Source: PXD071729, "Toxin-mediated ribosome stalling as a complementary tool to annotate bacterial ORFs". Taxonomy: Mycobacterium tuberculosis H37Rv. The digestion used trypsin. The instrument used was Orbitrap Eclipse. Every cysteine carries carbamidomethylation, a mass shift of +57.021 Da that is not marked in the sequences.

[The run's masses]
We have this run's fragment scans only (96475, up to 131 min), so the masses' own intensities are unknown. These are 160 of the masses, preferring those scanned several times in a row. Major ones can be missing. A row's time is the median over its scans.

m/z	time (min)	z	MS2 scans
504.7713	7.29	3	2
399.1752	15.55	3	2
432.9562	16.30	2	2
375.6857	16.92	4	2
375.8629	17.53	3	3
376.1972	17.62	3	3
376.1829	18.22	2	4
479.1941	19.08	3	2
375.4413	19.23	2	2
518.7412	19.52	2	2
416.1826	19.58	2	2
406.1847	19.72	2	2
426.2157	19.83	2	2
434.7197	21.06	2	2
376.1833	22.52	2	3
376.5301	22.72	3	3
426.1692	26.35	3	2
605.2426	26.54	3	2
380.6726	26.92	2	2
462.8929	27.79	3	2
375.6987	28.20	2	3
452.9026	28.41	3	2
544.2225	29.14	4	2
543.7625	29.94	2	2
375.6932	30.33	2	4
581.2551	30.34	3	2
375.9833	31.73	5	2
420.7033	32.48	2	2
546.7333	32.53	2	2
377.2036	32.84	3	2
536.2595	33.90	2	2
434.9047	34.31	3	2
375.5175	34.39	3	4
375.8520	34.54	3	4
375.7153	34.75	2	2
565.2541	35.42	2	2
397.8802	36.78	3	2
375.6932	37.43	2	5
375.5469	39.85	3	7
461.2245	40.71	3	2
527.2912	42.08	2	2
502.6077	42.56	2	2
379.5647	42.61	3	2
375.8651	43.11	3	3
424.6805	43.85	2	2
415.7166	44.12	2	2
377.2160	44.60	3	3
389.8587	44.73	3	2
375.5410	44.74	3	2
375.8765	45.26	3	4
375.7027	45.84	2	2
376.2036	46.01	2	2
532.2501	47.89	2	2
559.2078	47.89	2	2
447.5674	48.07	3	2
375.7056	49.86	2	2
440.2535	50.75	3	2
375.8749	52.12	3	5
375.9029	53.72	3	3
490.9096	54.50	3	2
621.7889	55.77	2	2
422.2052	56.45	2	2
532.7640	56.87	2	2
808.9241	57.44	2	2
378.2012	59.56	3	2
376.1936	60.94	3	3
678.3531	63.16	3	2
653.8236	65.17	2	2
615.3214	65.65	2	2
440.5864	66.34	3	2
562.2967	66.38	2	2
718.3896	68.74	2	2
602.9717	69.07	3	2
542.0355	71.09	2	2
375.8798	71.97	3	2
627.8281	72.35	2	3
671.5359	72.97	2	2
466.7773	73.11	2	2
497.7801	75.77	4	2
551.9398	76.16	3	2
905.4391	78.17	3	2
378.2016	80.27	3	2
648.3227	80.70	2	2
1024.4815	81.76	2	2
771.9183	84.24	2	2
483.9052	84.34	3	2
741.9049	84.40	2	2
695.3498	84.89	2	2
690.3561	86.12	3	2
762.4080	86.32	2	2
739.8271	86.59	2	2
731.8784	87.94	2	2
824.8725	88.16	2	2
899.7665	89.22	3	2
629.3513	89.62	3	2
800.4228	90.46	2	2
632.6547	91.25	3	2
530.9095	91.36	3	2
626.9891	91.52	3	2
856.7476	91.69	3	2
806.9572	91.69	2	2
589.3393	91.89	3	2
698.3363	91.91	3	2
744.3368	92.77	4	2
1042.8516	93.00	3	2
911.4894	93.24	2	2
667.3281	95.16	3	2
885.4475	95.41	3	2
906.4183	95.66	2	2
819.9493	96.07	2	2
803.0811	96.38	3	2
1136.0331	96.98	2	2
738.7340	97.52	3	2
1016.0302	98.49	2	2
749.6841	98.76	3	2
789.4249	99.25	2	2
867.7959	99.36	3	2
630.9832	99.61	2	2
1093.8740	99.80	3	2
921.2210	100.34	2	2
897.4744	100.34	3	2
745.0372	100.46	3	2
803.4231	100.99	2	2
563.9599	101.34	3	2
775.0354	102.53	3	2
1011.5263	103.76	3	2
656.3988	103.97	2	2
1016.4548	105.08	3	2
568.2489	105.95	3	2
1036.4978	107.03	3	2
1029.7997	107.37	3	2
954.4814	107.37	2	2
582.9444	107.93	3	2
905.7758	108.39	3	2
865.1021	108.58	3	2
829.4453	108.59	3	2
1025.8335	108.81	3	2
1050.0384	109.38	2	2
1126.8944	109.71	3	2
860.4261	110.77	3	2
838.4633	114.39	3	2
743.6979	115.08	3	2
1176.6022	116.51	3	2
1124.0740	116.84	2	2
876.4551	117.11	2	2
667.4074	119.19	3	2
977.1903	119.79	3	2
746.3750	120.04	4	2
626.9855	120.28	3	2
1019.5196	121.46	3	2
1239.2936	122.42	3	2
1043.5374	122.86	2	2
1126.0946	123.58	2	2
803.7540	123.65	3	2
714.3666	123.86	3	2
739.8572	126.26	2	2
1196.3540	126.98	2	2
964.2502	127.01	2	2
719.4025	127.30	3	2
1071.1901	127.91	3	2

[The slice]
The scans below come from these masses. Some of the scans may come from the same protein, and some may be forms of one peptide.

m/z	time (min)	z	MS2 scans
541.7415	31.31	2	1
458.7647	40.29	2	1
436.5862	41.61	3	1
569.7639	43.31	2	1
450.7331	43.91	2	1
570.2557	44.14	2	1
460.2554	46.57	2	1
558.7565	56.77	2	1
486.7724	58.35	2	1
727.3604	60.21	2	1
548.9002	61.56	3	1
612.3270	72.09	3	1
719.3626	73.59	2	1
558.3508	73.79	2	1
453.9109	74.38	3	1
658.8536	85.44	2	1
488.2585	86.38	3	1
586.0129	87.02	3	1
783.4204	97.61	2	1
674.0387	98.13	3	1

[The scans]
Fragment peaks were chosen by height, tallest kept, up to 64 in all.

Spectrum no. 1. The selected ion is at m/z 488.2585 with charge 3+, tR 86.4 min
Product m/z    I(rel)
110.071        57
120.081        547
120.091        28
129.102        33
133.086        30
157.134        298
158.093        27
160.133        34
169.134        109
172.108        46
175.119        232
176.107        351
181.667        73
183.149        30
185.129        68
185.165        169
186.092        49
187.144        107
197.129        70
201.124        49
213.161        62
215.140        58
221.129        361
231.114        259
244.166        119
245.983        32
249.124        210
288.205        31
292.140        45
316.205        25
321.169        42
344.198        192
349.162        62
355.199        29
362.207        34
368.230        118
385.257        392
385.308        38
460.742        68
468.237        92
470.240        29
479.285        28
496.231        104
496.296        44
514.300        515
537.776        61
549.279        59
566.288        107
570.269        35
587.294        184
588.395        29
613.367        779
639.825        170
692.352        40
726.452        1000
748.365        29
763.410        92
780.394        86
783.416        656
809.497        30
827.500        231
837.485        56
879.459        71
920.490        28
Matched peaks:
  175.119 y1 +R
  587.294 y4 +PWE
  783.416 y6 +PV
  460.742 y7^2 +H
  537.776 y9^2 +PG
  566.288 y10^2 +G
  639.825 y11^2 +F
  185.129 b2 +AL
  158.093 y1-NH3
  570.269 y4-NH3
  157.134 a2
  292.140 int PGH
  349.162 int GPGH
  110.071 immonium H
  120.081 immonium F
Likeliest peptide: ALFGPGHPVPWER
How sure: 99%
Further peaks fit a co-eluting peptide: FTLVEPLR (2+), giving b2 249.124, y2 288.205, b3 362.207, y3 385.257, y4 514.300, y5 613.367, y6 726.452, y7 827.500

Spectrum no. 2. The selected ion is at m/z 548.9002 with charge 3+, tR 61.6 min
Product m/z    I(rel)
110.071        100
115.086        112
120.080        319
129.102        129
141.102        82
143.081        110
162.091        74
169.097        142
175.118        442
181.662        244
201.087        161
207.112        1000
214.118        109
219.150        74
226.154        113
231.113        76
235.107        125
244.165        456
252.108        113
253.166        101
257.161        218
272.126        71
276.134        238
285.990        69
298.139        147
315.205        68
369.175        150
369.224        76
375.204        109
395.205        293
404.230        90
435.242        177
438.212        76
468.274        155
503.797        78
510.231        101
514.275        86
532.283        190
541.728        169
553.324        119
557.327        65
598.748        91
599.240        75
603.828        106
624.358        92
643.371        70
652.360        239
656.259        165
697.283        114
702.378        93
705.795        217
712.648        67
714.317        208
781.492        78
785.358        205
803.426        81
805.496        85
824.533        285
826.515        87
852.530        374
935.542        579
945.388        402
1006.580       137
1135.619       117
Matched peaks:
  175.118 y1 +R
  395.205 y3 +GY
  510.231 y4 +D
  714.317 y6 +GF
  785.358 y7 +A
  945.388 y8 +C
  541.728 y9^2 +H
  598.748 y10^2 +N
  656.259 y11^2 +D
  705.795 y12^2 +V
  235.107 b2 +SF
  207.112 a2
  276.134 int AGF
  110.071 immonium H
  120.080 immonium F
Likeliest peptide: SFVDNHCAGFDGYR
How sure: 99%
Further peaks fit a co-eluting peptide: AAAEPAEAPTLAGHALR (3+), giving b2 143.081, b3 214.118, y5 553.324, y6 624.358, y9 935.542, y10 1006.580, y11 1135.619

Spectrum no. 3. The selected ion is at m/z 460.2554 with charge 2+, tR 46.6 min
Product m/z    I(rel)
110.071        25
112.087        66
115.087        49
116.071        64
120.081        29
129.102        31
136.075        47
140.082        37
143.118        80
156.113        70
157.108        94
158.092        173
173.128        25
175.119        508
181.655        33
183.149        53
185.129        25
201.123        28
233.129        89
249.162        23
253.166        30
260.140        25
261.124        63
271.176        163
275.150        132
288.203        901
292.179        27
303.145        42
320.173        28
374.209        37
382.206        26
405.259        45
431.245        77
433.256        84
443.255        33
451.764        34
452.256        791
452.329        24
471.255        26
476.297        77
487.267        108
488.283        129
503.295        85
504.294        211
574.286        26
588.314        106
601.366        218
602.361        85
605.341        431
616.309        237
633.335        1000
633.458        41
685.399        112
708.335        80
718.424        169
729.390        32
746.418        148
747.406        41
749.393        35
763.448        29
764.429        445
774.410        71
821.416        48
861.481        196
Matched peaks:
  175.119 y1 +R
  503.295 y4 +SLQ
  602.361 y5 +V
  749.393 y6 +M[Oxidation]
  157.108 y1-H2O
  158.092 y1-NH3
  685.399 y6-CH4SO
  143.118 a2
  112.087 immonium R-NH3
Likeliest peptide: AVM[Oxidation]VSLQR
How sure: 85%
Further peaks fit a co-eluting peptide: RYLAELR (2+), giving y2 288.203, b2 320.173, b3 433.256, y4 488.283, b4 504.294, y5 601.366, b5 633.335, b6 746.418, y6 764.429

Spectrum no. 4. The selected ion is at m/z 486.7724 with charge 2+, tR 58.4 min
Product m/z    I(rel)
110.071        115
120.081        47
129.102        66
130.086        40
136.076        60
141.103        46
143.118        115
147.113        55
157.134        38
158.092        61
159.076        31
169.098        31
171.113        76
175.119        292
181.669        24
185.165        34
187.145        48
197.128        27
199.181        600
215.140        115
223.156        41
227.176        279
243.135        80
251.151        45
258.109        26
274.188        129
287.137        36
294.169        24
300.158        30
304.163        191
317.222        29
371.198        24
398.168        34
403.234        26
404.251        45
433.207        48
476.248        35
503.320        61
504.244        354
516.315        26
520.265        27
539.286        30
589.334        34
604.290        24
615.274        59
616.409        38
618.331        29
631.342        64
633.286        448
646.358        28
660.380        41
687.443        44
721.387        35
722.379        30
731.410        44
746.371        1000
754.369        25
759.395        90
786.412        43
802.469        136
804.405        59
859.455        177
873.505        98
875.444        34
Matched peaks:
  175.119 y1 +R
  304.163 y2 +E
  433.207 y3 +E
  504.244 y4 +A
  633.286 y5 +E
  746.371 y6 +L
  859.455 y7 +L
  227.176 b2 +LL
  158.092 y1-NH3
  287.137 y2-NH3
  615.274 y5-H2O
  199.181 a2
  215.140 int LE-CO
  243.135 int LE
Likeliest peptide: LLLEAEER
How sure: 99%
Further peaks fit a co-eluting peptide: VADAIVSAVK (2+), giving y1 147.113, b2 171.113, y3 317.222, y4 404.251, y5 503.320, y6 616.409, y7 687.443, y8 802.469, y9 873.505

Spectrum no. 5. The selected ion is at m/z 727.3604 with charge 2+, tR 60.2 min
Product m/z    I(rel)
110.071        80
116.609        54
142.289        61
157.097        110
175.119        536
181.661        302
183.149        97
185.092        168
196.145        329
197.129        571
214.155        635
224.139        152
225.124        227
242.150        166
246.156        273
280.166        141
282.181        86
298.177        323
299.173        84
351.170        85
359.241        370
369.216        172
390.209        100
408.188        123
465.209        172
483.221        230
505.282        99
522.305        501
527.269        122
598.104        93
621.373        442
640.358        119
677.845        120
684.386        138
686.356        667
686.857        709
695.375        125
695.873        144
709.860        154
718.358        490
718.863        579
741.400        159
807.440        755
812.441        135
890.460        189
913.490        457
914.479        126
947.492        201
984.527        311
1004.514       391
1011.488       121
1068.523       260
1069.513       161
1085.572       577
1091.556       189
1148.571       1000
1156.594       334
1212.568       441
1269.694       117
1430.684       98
Matched peaks:
  175.119 y1 +R
  246.156 y2 +A
  359.241 y3 +L
  522.305 y4 +Y
  621.373 y5 +V
  807.440 y7 +GE
  1011.488 y9 +GM[Oxidation]
  1068.523 y10 +G
  1212.568 y12 +GS
  242.150 b2 +QL
  299.173 b3 +G
  505.282 y4-NH3
  947.492 y9-CH4SO
  1004.514 y10-CH4SO
  1091.556 y11-CH4SO
  1148.571 y12-CH4SO
  224.139 b2-H2O
  225.124 b2-NH3
  483.221 b6-NH3
  214.155 a2
  718.358 p-H2O^2
  718.863 p-H2O^2 iso1
Likeliest peptide: QLGSGGM[Oxidation]GEVYLAR
How sure: 99%

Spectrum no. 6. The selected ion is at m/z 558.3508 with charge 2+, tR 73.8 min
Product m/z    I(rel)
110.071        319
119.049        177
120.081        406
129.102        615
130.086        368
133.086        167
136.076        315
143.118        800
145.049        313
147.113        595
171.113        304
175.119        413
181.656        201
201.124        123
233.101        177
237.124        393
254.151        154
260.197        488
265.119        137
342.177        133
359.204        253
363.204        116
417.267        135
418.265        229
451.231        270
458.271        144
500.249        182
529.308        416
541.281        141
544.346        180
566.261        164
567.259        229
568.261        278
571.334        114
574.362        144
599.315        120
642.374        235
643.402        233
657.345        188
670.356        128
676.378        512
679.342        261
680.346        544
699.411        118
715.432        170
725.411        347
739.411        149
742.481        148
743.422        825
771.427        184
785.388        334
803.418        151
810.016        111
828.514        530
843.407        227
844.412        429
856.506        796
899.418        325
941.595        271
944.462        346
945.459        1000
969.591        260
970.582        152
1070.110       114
Matched peaks:
  147.113 y1 +K
  260.197 y2 +L
  417.267 b3 +RFL
  571.334 b5 +PG
  642.374 b6 +A
  743.422 b7 +T
  856.506 b8 +I
  969.591 b9 +L
  129.102 y1-H2O
  130.086 y1-NH3
  725.411 b7-H2O
  828.514 a8
  941.595 a9
  120.081 immonium F
Likeliest peptide: RFLPGATILK
How sure: 99%
Further peaks fit a co-eluting peptide: RVDEVADNVFAVPSR (3+), giving y1 175.119, y3 359.204, y4 458.271, b4 500.249, y5 529.308, b5 599.315, b6 670.356, y6 676.378, b8 899.418

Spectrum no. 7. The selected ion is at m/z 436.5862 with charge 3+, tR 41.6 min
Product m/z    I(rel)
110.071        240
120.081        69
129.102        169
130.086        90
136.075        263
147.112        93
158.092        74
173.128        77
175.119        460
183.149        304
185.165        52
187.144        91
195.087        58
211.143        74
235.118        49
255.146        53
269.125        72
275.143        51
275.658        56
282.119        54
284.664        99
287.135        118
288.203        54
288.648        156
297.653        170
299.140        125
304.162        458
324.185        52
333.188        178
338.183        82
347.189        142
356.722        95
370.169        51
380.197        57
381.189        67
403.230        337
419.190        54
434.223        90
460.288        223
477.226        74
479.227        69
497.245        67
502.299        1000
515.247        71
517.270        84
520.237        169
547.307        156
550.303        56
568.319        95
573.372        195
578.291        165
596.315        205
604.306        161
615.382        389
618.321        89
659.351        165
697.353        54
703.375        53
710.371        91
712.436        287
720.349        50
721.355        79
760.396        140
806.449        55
Matched peaks:
  175.119 y1 +R
  304.162 y2 +E
  403.230 y3 +V
  502.299 y4 +V
  615.382 y5 +I
  712.436 y6 +P
  356.722 y6^2
  497.245 b5
  596.315 b6 +V
  347.189 b7^2 +P
  806.449 b8 +I
  158.092 y1-NH3
  287.135 y2-NH3
  338.183 b7-H2O^2
  568.319 a6
  183.149 int PI-CO
  195.087 int HG
  211.143 int PI
  282.119 int SHG
  381.189 int HGSV
  110.071 immonium H
Likeliest peptide: KSHGSVPIVVER
How sure: 99%
Further peaks fit a co-eluting peptide: KGDDVASITDER (3+), giving y3 419.190, b5 515.247, y4 520.237, y6 720.349

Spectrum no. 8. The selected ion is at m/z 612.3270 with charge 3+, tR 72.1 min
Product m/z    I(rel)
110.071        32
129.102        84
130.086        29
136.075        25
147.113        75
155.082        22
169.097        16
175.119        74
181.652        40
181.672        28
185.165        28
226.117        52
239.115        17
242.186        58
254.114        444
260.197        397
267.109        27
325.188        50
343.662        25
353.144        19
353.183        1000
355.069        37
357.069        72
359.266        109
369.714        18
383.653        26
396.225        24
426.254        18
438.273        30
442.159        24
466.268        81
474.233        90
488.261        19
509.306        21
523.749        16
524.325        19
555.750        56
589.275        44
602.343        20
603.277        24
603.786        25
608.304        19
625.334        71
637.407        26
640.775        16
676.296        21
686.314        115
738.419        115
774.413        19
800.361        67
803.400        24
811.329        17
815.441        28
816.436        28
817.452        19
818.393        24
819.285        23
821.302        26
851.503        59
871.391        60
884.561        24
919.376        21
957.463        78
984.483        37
Matched peaks:
  175.119 y1 +R
  474.233 y4 +SPD
  686.314 y6 +PD
  343.662 y6^2
  800.361 y7 +N
  871.391 y8 +A
  984.483 y9 +I
  625.334 b6
  738.419 b7 +I
  369.714 b7^2
  851.503 b8 +L
  426.254 b8^2
  325.188 b3-H2O
  608.304 b6-NH3
  509.306 b10-H2O^2
Likeliest peptide: DVKPANILIANPDSPDR
How sure: 99%

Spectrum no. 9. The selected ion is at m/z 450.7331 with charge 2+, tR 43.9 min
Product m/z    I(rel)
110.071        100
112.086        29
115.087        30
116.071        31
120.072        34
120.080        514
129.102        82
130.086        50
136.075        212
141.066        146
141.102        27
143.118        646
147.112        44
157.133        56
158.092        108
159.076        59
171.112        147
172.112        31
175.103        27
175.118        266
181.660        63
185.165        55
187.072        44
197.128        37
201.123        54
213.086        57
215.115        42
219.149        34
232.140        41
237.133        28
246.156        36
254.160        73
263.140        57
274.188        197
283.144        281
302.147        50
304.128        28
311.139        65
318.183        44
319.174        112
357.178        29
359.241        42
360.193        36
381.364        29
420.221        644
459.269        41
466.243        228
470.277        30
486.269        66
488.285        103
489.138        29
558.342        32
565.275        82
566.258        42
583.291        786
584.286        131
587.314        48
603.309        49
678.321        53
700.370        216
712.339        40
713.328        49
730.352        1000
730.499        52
Matched peaks:
  175.118 y1 +R
  232.140 y2 +G
  319.174 y3 +S
  420.221 y4 +T
  583.291 y5 +Y
  730.352 y6 +F
  171.112 b2 +AV
  318.183 b3 +F
  158.092 y1-NH3
  215.115 y2-NH3
  302.147 y3-NH3
  565.275 y5-H2O
  566.258 y5-NH3
  283.144 y5-H2O^2
  712.339 y6-H2O
  713.328 y6-NH3
  143.118 a2
  311.139 int FY
  112.086 immonium R-NH3
  120.080 immonium F
  136.075 immonium Y
Likeliest peptide: AVFYTSGR
How sure: 99%

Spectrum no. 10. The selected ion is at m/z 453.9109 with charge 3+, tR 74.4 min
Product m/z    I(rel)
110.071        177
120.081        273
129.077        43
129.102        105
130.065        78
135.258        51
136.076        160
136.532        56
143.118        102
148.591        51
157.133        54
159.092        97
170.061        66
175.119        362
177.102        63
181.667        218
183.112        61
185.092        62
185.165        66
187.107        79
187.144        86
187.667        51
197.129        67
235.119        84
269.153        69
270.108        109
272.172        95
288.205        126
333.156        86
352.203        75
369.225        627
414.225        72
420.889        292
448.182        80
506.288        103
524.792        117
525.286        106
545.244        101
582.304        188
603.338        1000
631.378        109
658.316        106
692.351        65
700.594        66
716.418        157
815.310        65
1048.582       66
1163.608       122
Matched peaks:
  175.119 y1 +R
  272.172 y2 +P
  369.225 y3 +P
  506.288 y4 +H
  603.338 y5 +P
  716.418 y6 +L
  1048.582 y9 +GFQ
  524.792 y9^2
  1163.608 y10 +D
  582.304 y10^2
  420.889 y11^3 +P
  197.129 b2 +VP
  352.203 y3-NH3
  414.225 y7-NH3^2
  235.119 int PH
  270.108 int PDG
  333.156 int GFQ
  448.182 int DGFQ
  110.071 immonium H
  120.081 immonium F
Likeliest peptide: VPDGFQLPHPPR
How sure: 99%

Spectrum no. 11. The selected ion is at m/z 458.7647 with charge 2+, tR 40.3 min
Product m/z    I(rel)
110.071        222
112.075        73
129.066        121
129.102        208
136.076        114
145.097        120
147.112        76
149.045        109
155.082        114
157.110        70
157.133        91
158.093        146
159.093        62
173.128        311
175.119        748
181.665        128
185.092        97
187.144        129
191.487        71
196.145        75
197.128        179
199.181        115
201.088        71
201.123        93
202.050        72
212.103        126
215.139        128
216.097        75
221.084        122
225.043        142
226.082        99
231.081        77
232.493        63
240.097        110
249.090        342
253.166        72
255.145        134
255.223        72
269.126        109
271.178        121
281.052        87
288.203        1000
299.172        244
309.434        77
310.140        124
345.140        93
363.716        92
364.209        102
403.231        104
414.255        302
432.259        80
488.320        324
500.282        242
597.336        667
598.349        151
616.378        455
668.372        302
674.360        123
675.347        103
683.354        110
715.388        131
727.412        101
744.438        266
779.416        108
Matched peaks:
  175.119 y1 +R
  288.203 y2 +L
  488.320 y4 +SL
  616.378 y5 +Q
  744.438 y6 +Q
  157.110 y1-H2O
  158.093 y1-NH3
  271.178 y2-NH3
  727.412 y6-NH3
  363.716 y6-H2O^2
  364.209 y6-NH3^2
  155.082 b2-H2O
  145.097 a2
Likeliest peptide: ATQQSLLR
How sure: 98%
Further peaks fit a co-eluting peptide: M[Oxidation]TAPPDLR (2+), giving b2 249.090, y3 403.231, y4 500.282, y5 597.336, y6 668.372

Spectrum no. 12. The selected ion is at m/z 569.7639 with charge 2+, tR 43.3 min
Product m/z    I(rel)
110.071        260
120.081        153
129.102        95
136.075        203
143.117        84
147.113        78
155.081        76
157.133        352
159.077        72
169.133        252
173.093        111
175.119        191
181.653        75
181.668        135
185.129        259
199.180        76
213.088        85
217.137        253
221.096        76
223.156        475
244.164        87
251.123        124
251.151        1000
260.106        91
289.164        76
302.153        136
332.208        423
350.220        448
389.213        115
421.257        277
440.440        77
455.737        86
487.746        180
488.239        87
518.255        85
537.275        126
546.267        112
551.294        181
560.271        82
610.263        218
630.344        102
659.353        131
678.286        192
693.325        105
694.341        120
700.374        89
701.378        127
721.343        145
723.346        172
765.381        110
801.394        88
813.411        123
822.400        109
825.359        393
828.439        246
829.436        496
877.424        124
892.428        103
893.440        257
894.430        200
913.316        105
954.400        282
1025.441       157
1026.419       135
Matched peaks:
  147.113 y1 +K
  389.213 y4 +NGA
  518.255 y5 +E
  678.286 y6 +C
  825.359 y7 +F
  954.400 y8 +E
  1025.441 y9 +A
  185.129 b2 +LA
  129.102 y1-H2O
  251.123 y5-NH3^2
  157.133 a2
  120.081 immonium F
Likeliest peptide: LAEFCENGAK
How sure: 99%

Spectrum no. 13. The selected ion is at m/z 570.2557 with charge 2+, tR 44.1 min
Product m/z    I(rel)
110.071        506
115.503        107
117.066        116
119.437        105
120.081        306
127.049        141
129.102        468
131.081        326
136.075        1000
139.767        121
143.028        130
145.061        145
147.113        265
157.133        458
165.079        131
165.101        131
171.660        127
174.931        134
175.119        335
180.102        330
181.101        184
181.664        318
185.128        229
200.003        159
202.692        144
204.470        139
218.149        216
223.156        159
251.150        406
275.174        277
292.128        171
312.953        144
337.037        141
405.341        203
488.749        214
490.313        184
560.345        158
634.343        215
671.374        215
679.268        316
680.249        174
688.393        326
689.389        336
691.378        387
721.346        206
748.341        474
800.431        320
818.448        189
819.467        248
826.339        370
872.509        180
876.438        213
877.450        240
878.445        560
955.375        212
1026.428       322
Against scan 12, this peptide measures about 0.98 Da heavier. The peaks in common include that scan's b2 and y1. Shifted by that mass: scan 12's y6 to 679.268, y7 to 826.339, y8 to 955.375, y9 to 1026.428.
Matched peaks:
  147.113 y1 +K
  218.149 y2 +A
  275.174 y3 +G
  679.268 y6 +CEN[Deamidated]
  826.339 y7 +F
  955.375 y8 +E
  1026.428 y9 +A
  185.128 b2 +LA
  129.102 y1-H2O
  157.133 a2
  120.081 immonium F
Likeliest peptide: LAEFCEN[Deamidated]GAK
How sure: 98%

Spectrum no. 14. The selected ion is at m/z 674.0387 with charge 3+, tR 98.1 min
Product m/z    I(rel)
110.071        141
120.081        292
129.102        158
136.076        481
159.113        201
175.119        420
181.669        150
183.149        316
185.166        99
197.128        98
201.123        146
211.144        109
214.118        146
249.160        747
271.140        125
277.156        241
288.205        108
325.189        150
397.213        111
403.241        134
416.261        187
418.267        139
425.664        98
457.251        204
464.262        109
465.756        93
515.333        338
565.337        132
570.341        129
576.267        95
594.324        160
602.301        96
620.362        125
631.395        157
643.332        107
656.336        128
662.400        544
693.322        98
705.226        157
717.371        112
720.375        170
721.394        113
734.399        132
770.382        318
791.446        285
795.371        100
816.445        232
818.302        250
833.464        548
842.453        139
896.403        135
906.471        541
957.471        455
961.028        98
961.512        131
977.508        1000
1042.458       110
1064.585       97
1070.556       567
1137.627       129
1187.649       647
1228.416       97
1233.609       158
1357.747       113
Matched peaks:
  175.119 y1 +R
  288.205 y2 +I
  416.261 y3 +Q
  515.333 y4 +V
  662.400 y5 +F
  791.446 y6 +E
  906.471 y7 +D
  977.508 y8 +A
  1187.649 y10 +PI
  594.324 y10^2
  1357.747 y12 +GI
  961.028 y18^2
  214.118 b2 +VN
  271.140 b3 +G
  720.375 b8
  833.464 b9 +I
  465.756 b10^2 +P
  816.445 b9-NH3
  457.251 b10-NH3^2
  183.149 int IP-CO
  211.144 int IP
  110.071 immonium H
  120.081 immonium F
Likeliest peptide: VNGVVGHGIPIADEFVQIR
How sure: 99%
Further peaks fit a co-eluting peptide: LYLDNYFSIAK (2+), giving b2 277.156, y4 418.267, y5 565.337, y8 957.471, y9 1070.556, y10 1233.609

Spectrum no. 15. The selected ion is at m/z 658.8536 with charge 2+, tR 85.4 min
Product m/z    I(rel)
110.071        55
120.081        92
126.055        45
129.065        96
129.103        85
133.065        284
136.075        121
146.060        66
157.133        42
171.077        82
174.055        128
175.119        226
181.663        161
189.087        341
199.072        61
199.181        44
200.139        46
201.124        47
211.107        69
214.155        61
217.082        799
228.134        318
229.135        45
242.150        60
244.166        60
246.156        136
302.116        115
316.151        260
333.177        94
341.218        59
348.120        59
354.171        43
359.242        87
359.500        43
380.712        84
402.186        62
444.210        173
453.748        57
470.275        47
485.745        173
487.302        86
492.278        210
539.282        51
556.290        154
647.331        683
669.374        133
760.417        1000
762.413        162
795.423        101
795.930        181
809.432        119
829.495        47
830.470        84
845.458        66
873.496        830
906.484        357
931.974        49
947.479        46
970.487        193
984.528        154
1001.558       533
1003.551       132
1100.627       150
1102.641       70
Matched peaks:
  175.119 y1 +R
  246.156 y2 +A
  359.242 y3 +L
  487.302 y4 +Q
  647.331 y5 +C
  760.417 y6 +I
  380.712 y6^2
  873.496 y7 +I
  1001.558 y8 +Q
  1100.627 y9 +V
  217.082 b2 +SE
  316.151 b3 +V
  444.210 b4 +Q
  470.275 y4-NH3
  984.528 y8-NH3
  199.072 b2-H2O
  539.282 b5-H2O
  189.087 a2
  200.139 int VQ-CO
  214.155 int QI-CO
  228.134 int VQ
  242.150 int QI
  341.218 int VQI
Likeliest peptide: SEVQIICQLAR
How sure: 99%

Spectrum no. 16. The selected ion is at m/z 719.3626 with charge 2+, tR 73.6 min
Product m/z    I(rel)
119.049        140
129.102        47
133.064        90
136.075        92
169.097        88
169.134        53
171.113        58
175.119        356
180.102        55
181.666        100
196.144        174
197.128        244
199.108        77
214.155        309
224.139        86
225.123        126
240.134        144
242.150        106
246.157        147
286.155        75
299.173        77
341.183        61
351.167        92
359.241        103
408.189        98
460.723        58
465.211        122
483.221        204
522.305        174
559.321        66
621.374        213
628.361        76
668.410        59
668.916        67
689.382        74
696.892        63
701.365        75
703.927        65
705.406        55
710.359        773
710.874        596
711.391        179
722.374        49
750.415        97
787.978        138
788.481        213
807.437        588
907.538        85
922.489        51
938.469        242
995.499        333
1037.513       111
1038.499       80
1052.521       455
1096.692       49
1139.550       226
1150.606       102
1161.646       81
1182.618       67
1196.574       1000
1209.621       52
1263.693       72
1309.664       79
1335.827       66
Relative to scan 5, the neutral mass is about 16.00 Da lighter. The peaks in common include scan 5's b2, b3, y1, y2, y3, y4, y5 and y7. Shifted by that mass: that scan's y9 to 995.499, y10 to 1052.521, y12 to 1196.574.
Matched peaks:
  175.119 y1 +R
  246.157 y2 +A
  359.241 y3 +L
  522.305 y4 +Y
  621.374 y5 +V
  750.415 y6 +E
  807.437 y7 +G
  938.469 y8 +M
  995.499 y9 +G
  1052.521 y10 +G
  1139.550 y11 +S
  1196.574 y12 +G
  1309.664 y13 +L
  242.150 b2 +QL
  299.173 b3 +G
  224.139 b2-H2O
  225.123 b2-NH3
  483.221 b6-NH3
  214.155 a2
  710.359 p-H2O^2
  171.113 int LG
  136.075 immonium Y
Likeliest peptide: QLGSGGMGEVYLAR
How sure: 99%

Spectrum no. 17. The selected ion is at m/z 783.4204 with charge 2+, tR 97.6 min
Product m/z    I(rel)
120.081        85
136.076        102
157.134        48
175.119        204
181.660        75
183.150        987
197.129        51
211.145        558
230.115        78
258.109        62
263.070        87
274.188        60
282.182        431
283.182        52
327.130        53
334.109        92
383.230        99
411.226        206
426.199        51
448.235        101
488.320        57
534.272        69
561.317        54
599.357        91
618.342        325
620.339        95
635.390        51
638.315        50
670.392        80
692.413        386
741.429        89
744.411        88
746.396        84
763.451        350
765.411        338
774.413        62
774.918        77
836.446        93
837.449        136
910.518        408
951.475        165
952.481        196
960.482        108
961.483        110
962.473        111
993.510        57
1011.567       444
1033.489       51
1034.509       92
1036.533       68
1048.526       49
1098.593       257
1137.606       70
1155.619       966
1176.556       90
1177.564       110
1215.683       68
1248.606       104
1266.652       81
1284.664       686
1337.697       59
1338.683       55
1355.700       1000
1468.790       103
Matched peaks:
  175.119 y1 +R
  274.188 y2 +V
  488.320 y4 +TI
  635.390 y5 +F
  692.413 y6 +G
  763.451 y7 +A
  910.518 y8 +F
  1011.567 y9 +T
  1098.593 y10 +S
  1155.619 y11 +G
  1284.664 y12 +E
  1355.700 y13 +A
  1468.790 y14 +L
  211.145 b2 +PL
  282.182 b3 +A
  411.226 b4 +E
  1137.606 y11-H2O
  1266.652 y12-H2O
  1337.697 y13-H2O
  1338.683 y13-NH3
  638.315 b7-H2O
  183.150 a2
  383.230 a4
  774.413 p-H2O^2
  258.109 int AEG
  120.081 immonium F
  774.918 p-H2O^2 iso1
Likeliest peptide: PLAEGSTFAGFTIVR
How sure: 99%
Further peaks fit a co-eluting peptide: VDYRPITDSEAM[Oxidation]DAFGLLCR (3+), giving y3 448.235, b4 534.272, y4 561.317, y5 618.342, b6 744.411, y6 765.411, y7 836.446, y8 951.475, b8 960.482, b10 1176.556

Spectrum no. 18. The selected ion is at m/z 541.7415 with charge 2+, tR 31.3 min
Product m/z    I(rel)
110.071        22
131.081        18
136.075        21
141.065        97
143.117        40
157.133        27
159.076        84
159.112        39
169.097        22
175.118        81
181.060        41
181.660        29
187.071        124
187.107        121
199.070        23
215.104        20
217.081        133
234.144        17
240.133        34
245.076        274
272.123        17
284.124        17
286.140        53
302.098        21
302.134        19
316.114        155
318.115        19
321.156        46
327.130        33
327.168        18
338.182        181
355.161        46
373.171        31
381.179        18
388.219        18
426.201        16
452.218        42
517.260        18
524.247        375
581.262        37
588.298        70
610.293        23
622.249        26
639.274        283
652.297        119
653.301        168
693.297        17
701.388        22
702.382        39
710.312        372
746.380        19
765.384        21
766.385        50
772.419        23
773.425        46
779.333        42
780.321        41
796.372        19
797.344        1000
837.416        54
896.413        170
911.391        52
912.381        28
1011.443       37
Matched peaks:
  175.118 y1 +R
  338.182 y2 +Y
  524.247 y4 +GE
  639.274 y5 +D
  710.312 y6 +A
  797.344 y7 +S
  896.413 y8 +V
  1011.443 y9 +D
  187.071 b2 +AD
  286.140 b3 +V
  373.171 b4 +S
  321.156 y2-NH3
  622.249 y5-NH3
  779.333 y7-H2O
  780.321 y7-NH3
  355.161 b4-H2O
  426.201 b5-H2O
  159.076 a2
  159.112 int VS-CO
  169.097 int VS-H2O
  187.107 int VS
  215.104 int DV
  284.124 int DVS-H2O
  302.098 int DGE
  302.134 int DVS
  136.075 immonium Y
Likeliest peptide: ADVSADGEYR
How sure: 99%

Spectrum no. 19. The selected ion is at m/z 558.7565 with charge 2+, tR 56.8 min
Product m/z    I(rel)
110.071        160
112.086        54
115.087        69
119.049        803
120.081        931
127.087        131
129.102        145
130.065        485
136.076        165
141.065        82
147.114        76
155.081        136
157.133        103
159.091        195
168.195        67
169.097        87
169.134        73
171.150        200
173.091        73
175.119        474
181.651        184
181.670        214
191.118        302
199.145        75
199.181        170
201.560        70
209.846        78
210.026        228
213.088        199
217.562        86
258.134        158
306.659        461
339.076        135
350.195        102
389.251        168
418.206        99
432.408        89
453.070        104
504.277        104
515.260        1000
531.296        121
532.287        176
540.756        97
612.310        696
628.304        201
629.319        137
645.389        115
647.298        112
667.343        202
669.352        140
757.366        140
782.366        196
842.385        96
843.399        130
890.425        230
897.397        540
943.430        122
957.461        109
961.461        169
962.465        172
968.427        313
Matched peaks:
  175.119 y1 +R
  389.251 y3 +TI
  504.277 y4 +D
  667.343 y5 +Y
  782.366 y6 +D
  897.397 y7 +D
  968.427 y8 +A
  191.118 a2
  112.086 immonium R-NH3
  120.081 immonium F
  136.076 immonium Y
Likeliest peptide: FADDYDTIR at M+1
How sure: 99%

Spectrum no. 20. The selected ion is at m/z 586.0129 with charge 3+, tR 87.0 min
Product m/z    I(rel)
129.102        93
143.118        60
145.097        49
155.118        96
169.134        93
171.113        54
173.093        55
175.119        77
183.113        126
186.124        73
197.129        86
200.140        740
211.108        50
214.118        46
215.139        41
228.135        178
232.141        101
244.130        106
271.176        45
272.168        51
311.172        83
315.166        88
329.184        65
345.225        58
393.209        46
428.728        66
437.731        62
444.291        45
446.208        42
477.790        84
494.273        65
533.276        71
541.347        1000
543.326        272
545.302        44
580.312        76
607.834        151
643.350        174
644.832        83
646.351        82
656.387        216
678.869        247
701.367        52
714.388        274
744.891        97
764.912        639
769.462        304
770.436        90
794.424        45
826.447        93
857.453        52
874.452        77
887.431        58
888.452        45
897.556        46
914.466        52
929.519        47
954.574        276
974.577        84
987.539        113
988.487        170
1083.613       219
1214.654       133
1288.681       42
Matched peaks:
  175.119 y1 +R
  232.141 y2 +G
  345.225 y3 +L
  543.326 y5 +PT
  272.168 y5^2
  874.452 b9
  437.731 b9^2
  987.539 b10 +L
  494.273 b10^2
  393.209 b8-H2O^2
  428.728 b9-H2O^2
Likeliest peptide: SHLVHGATALILPTLGR
How sure: 90%
Further peaks fit a co-eluting peptide: NLTAAAMEGKLDPVIGR (3+), giving b2 228.135, b3 329.184, y4 444.291, y5 541.347, y7 769.462, y8 897.556, y9 954.574, y10 1083.613, y11 1214.654

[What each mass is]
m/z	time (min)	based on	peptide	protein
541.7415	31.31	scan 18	ADVSADGEYR	pknF
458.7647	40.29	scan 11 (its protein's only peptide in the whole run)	ATQQSLLR	vapC41 (rests on one peptide)
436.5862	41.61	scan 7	KSHGSVPIVVER	rip1
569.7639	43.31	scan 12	LAEFCENGAK	Rv2900c
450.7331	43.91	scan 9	AVFYTSGR	Rv2900c
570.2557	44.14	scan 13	LAEFCEN[Deamidated]GAK	Rv2900c
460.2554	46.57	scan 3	AVM[Oxidation]VSLQR	Rv2900c
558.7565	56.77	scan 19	FADDYDTIR at M+1	Rv2900c
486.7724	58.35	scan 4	LLLEAEER	Rv2900c
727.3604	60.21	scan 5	QLGSGGM[Oxidation]GEVYLAR	pknF
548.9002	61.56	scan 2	SFVDNHCAGFDGYR	Rv2900c
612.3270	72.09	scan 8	DVKPANILIANPDSPDR	pknF
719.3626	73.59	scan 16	QLGSGGMGEVYLAR	pknF
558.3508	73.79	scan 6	RFLPGATILK	Conserved protein (O06154)
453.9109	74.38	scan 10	VPDGFQLPHPPR	Rv2900c
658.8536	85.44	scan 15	SEVQIICQLAR	Rv2900c
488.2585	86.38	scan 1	ALFGPGHPVPWER	Rv2900c
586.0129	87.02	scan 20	SHLVHGATALILPTLGR	Rv2900c
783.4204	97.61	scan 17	PLAEGSTFAGFTIVR	pknF
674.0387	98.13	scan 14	VNGVVGHGIPIADEFVQIR	Rv2900c

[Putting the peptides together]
- Scans 1, 2, 3, 4, 9, 10, 12, 13, 14, 15, 19 and 20: 11 peptides of Uncharacterized oxidoreductase Rv2900c (Rv2900c, P9WJP9). These scans cover residues 40-47, 86-95, 171-178, 284-302, 316-323, 332-345, 515-531, 569-601 and 620-631 of its 779 residues.
- Scans 5, 8, 16, 17 and 18: 4 peptides of Serine/threonine-protein kinase PknF (pknF, P9WI75). These scans cover residues 2-30, 45-54 and 137-153 of its 476 residues.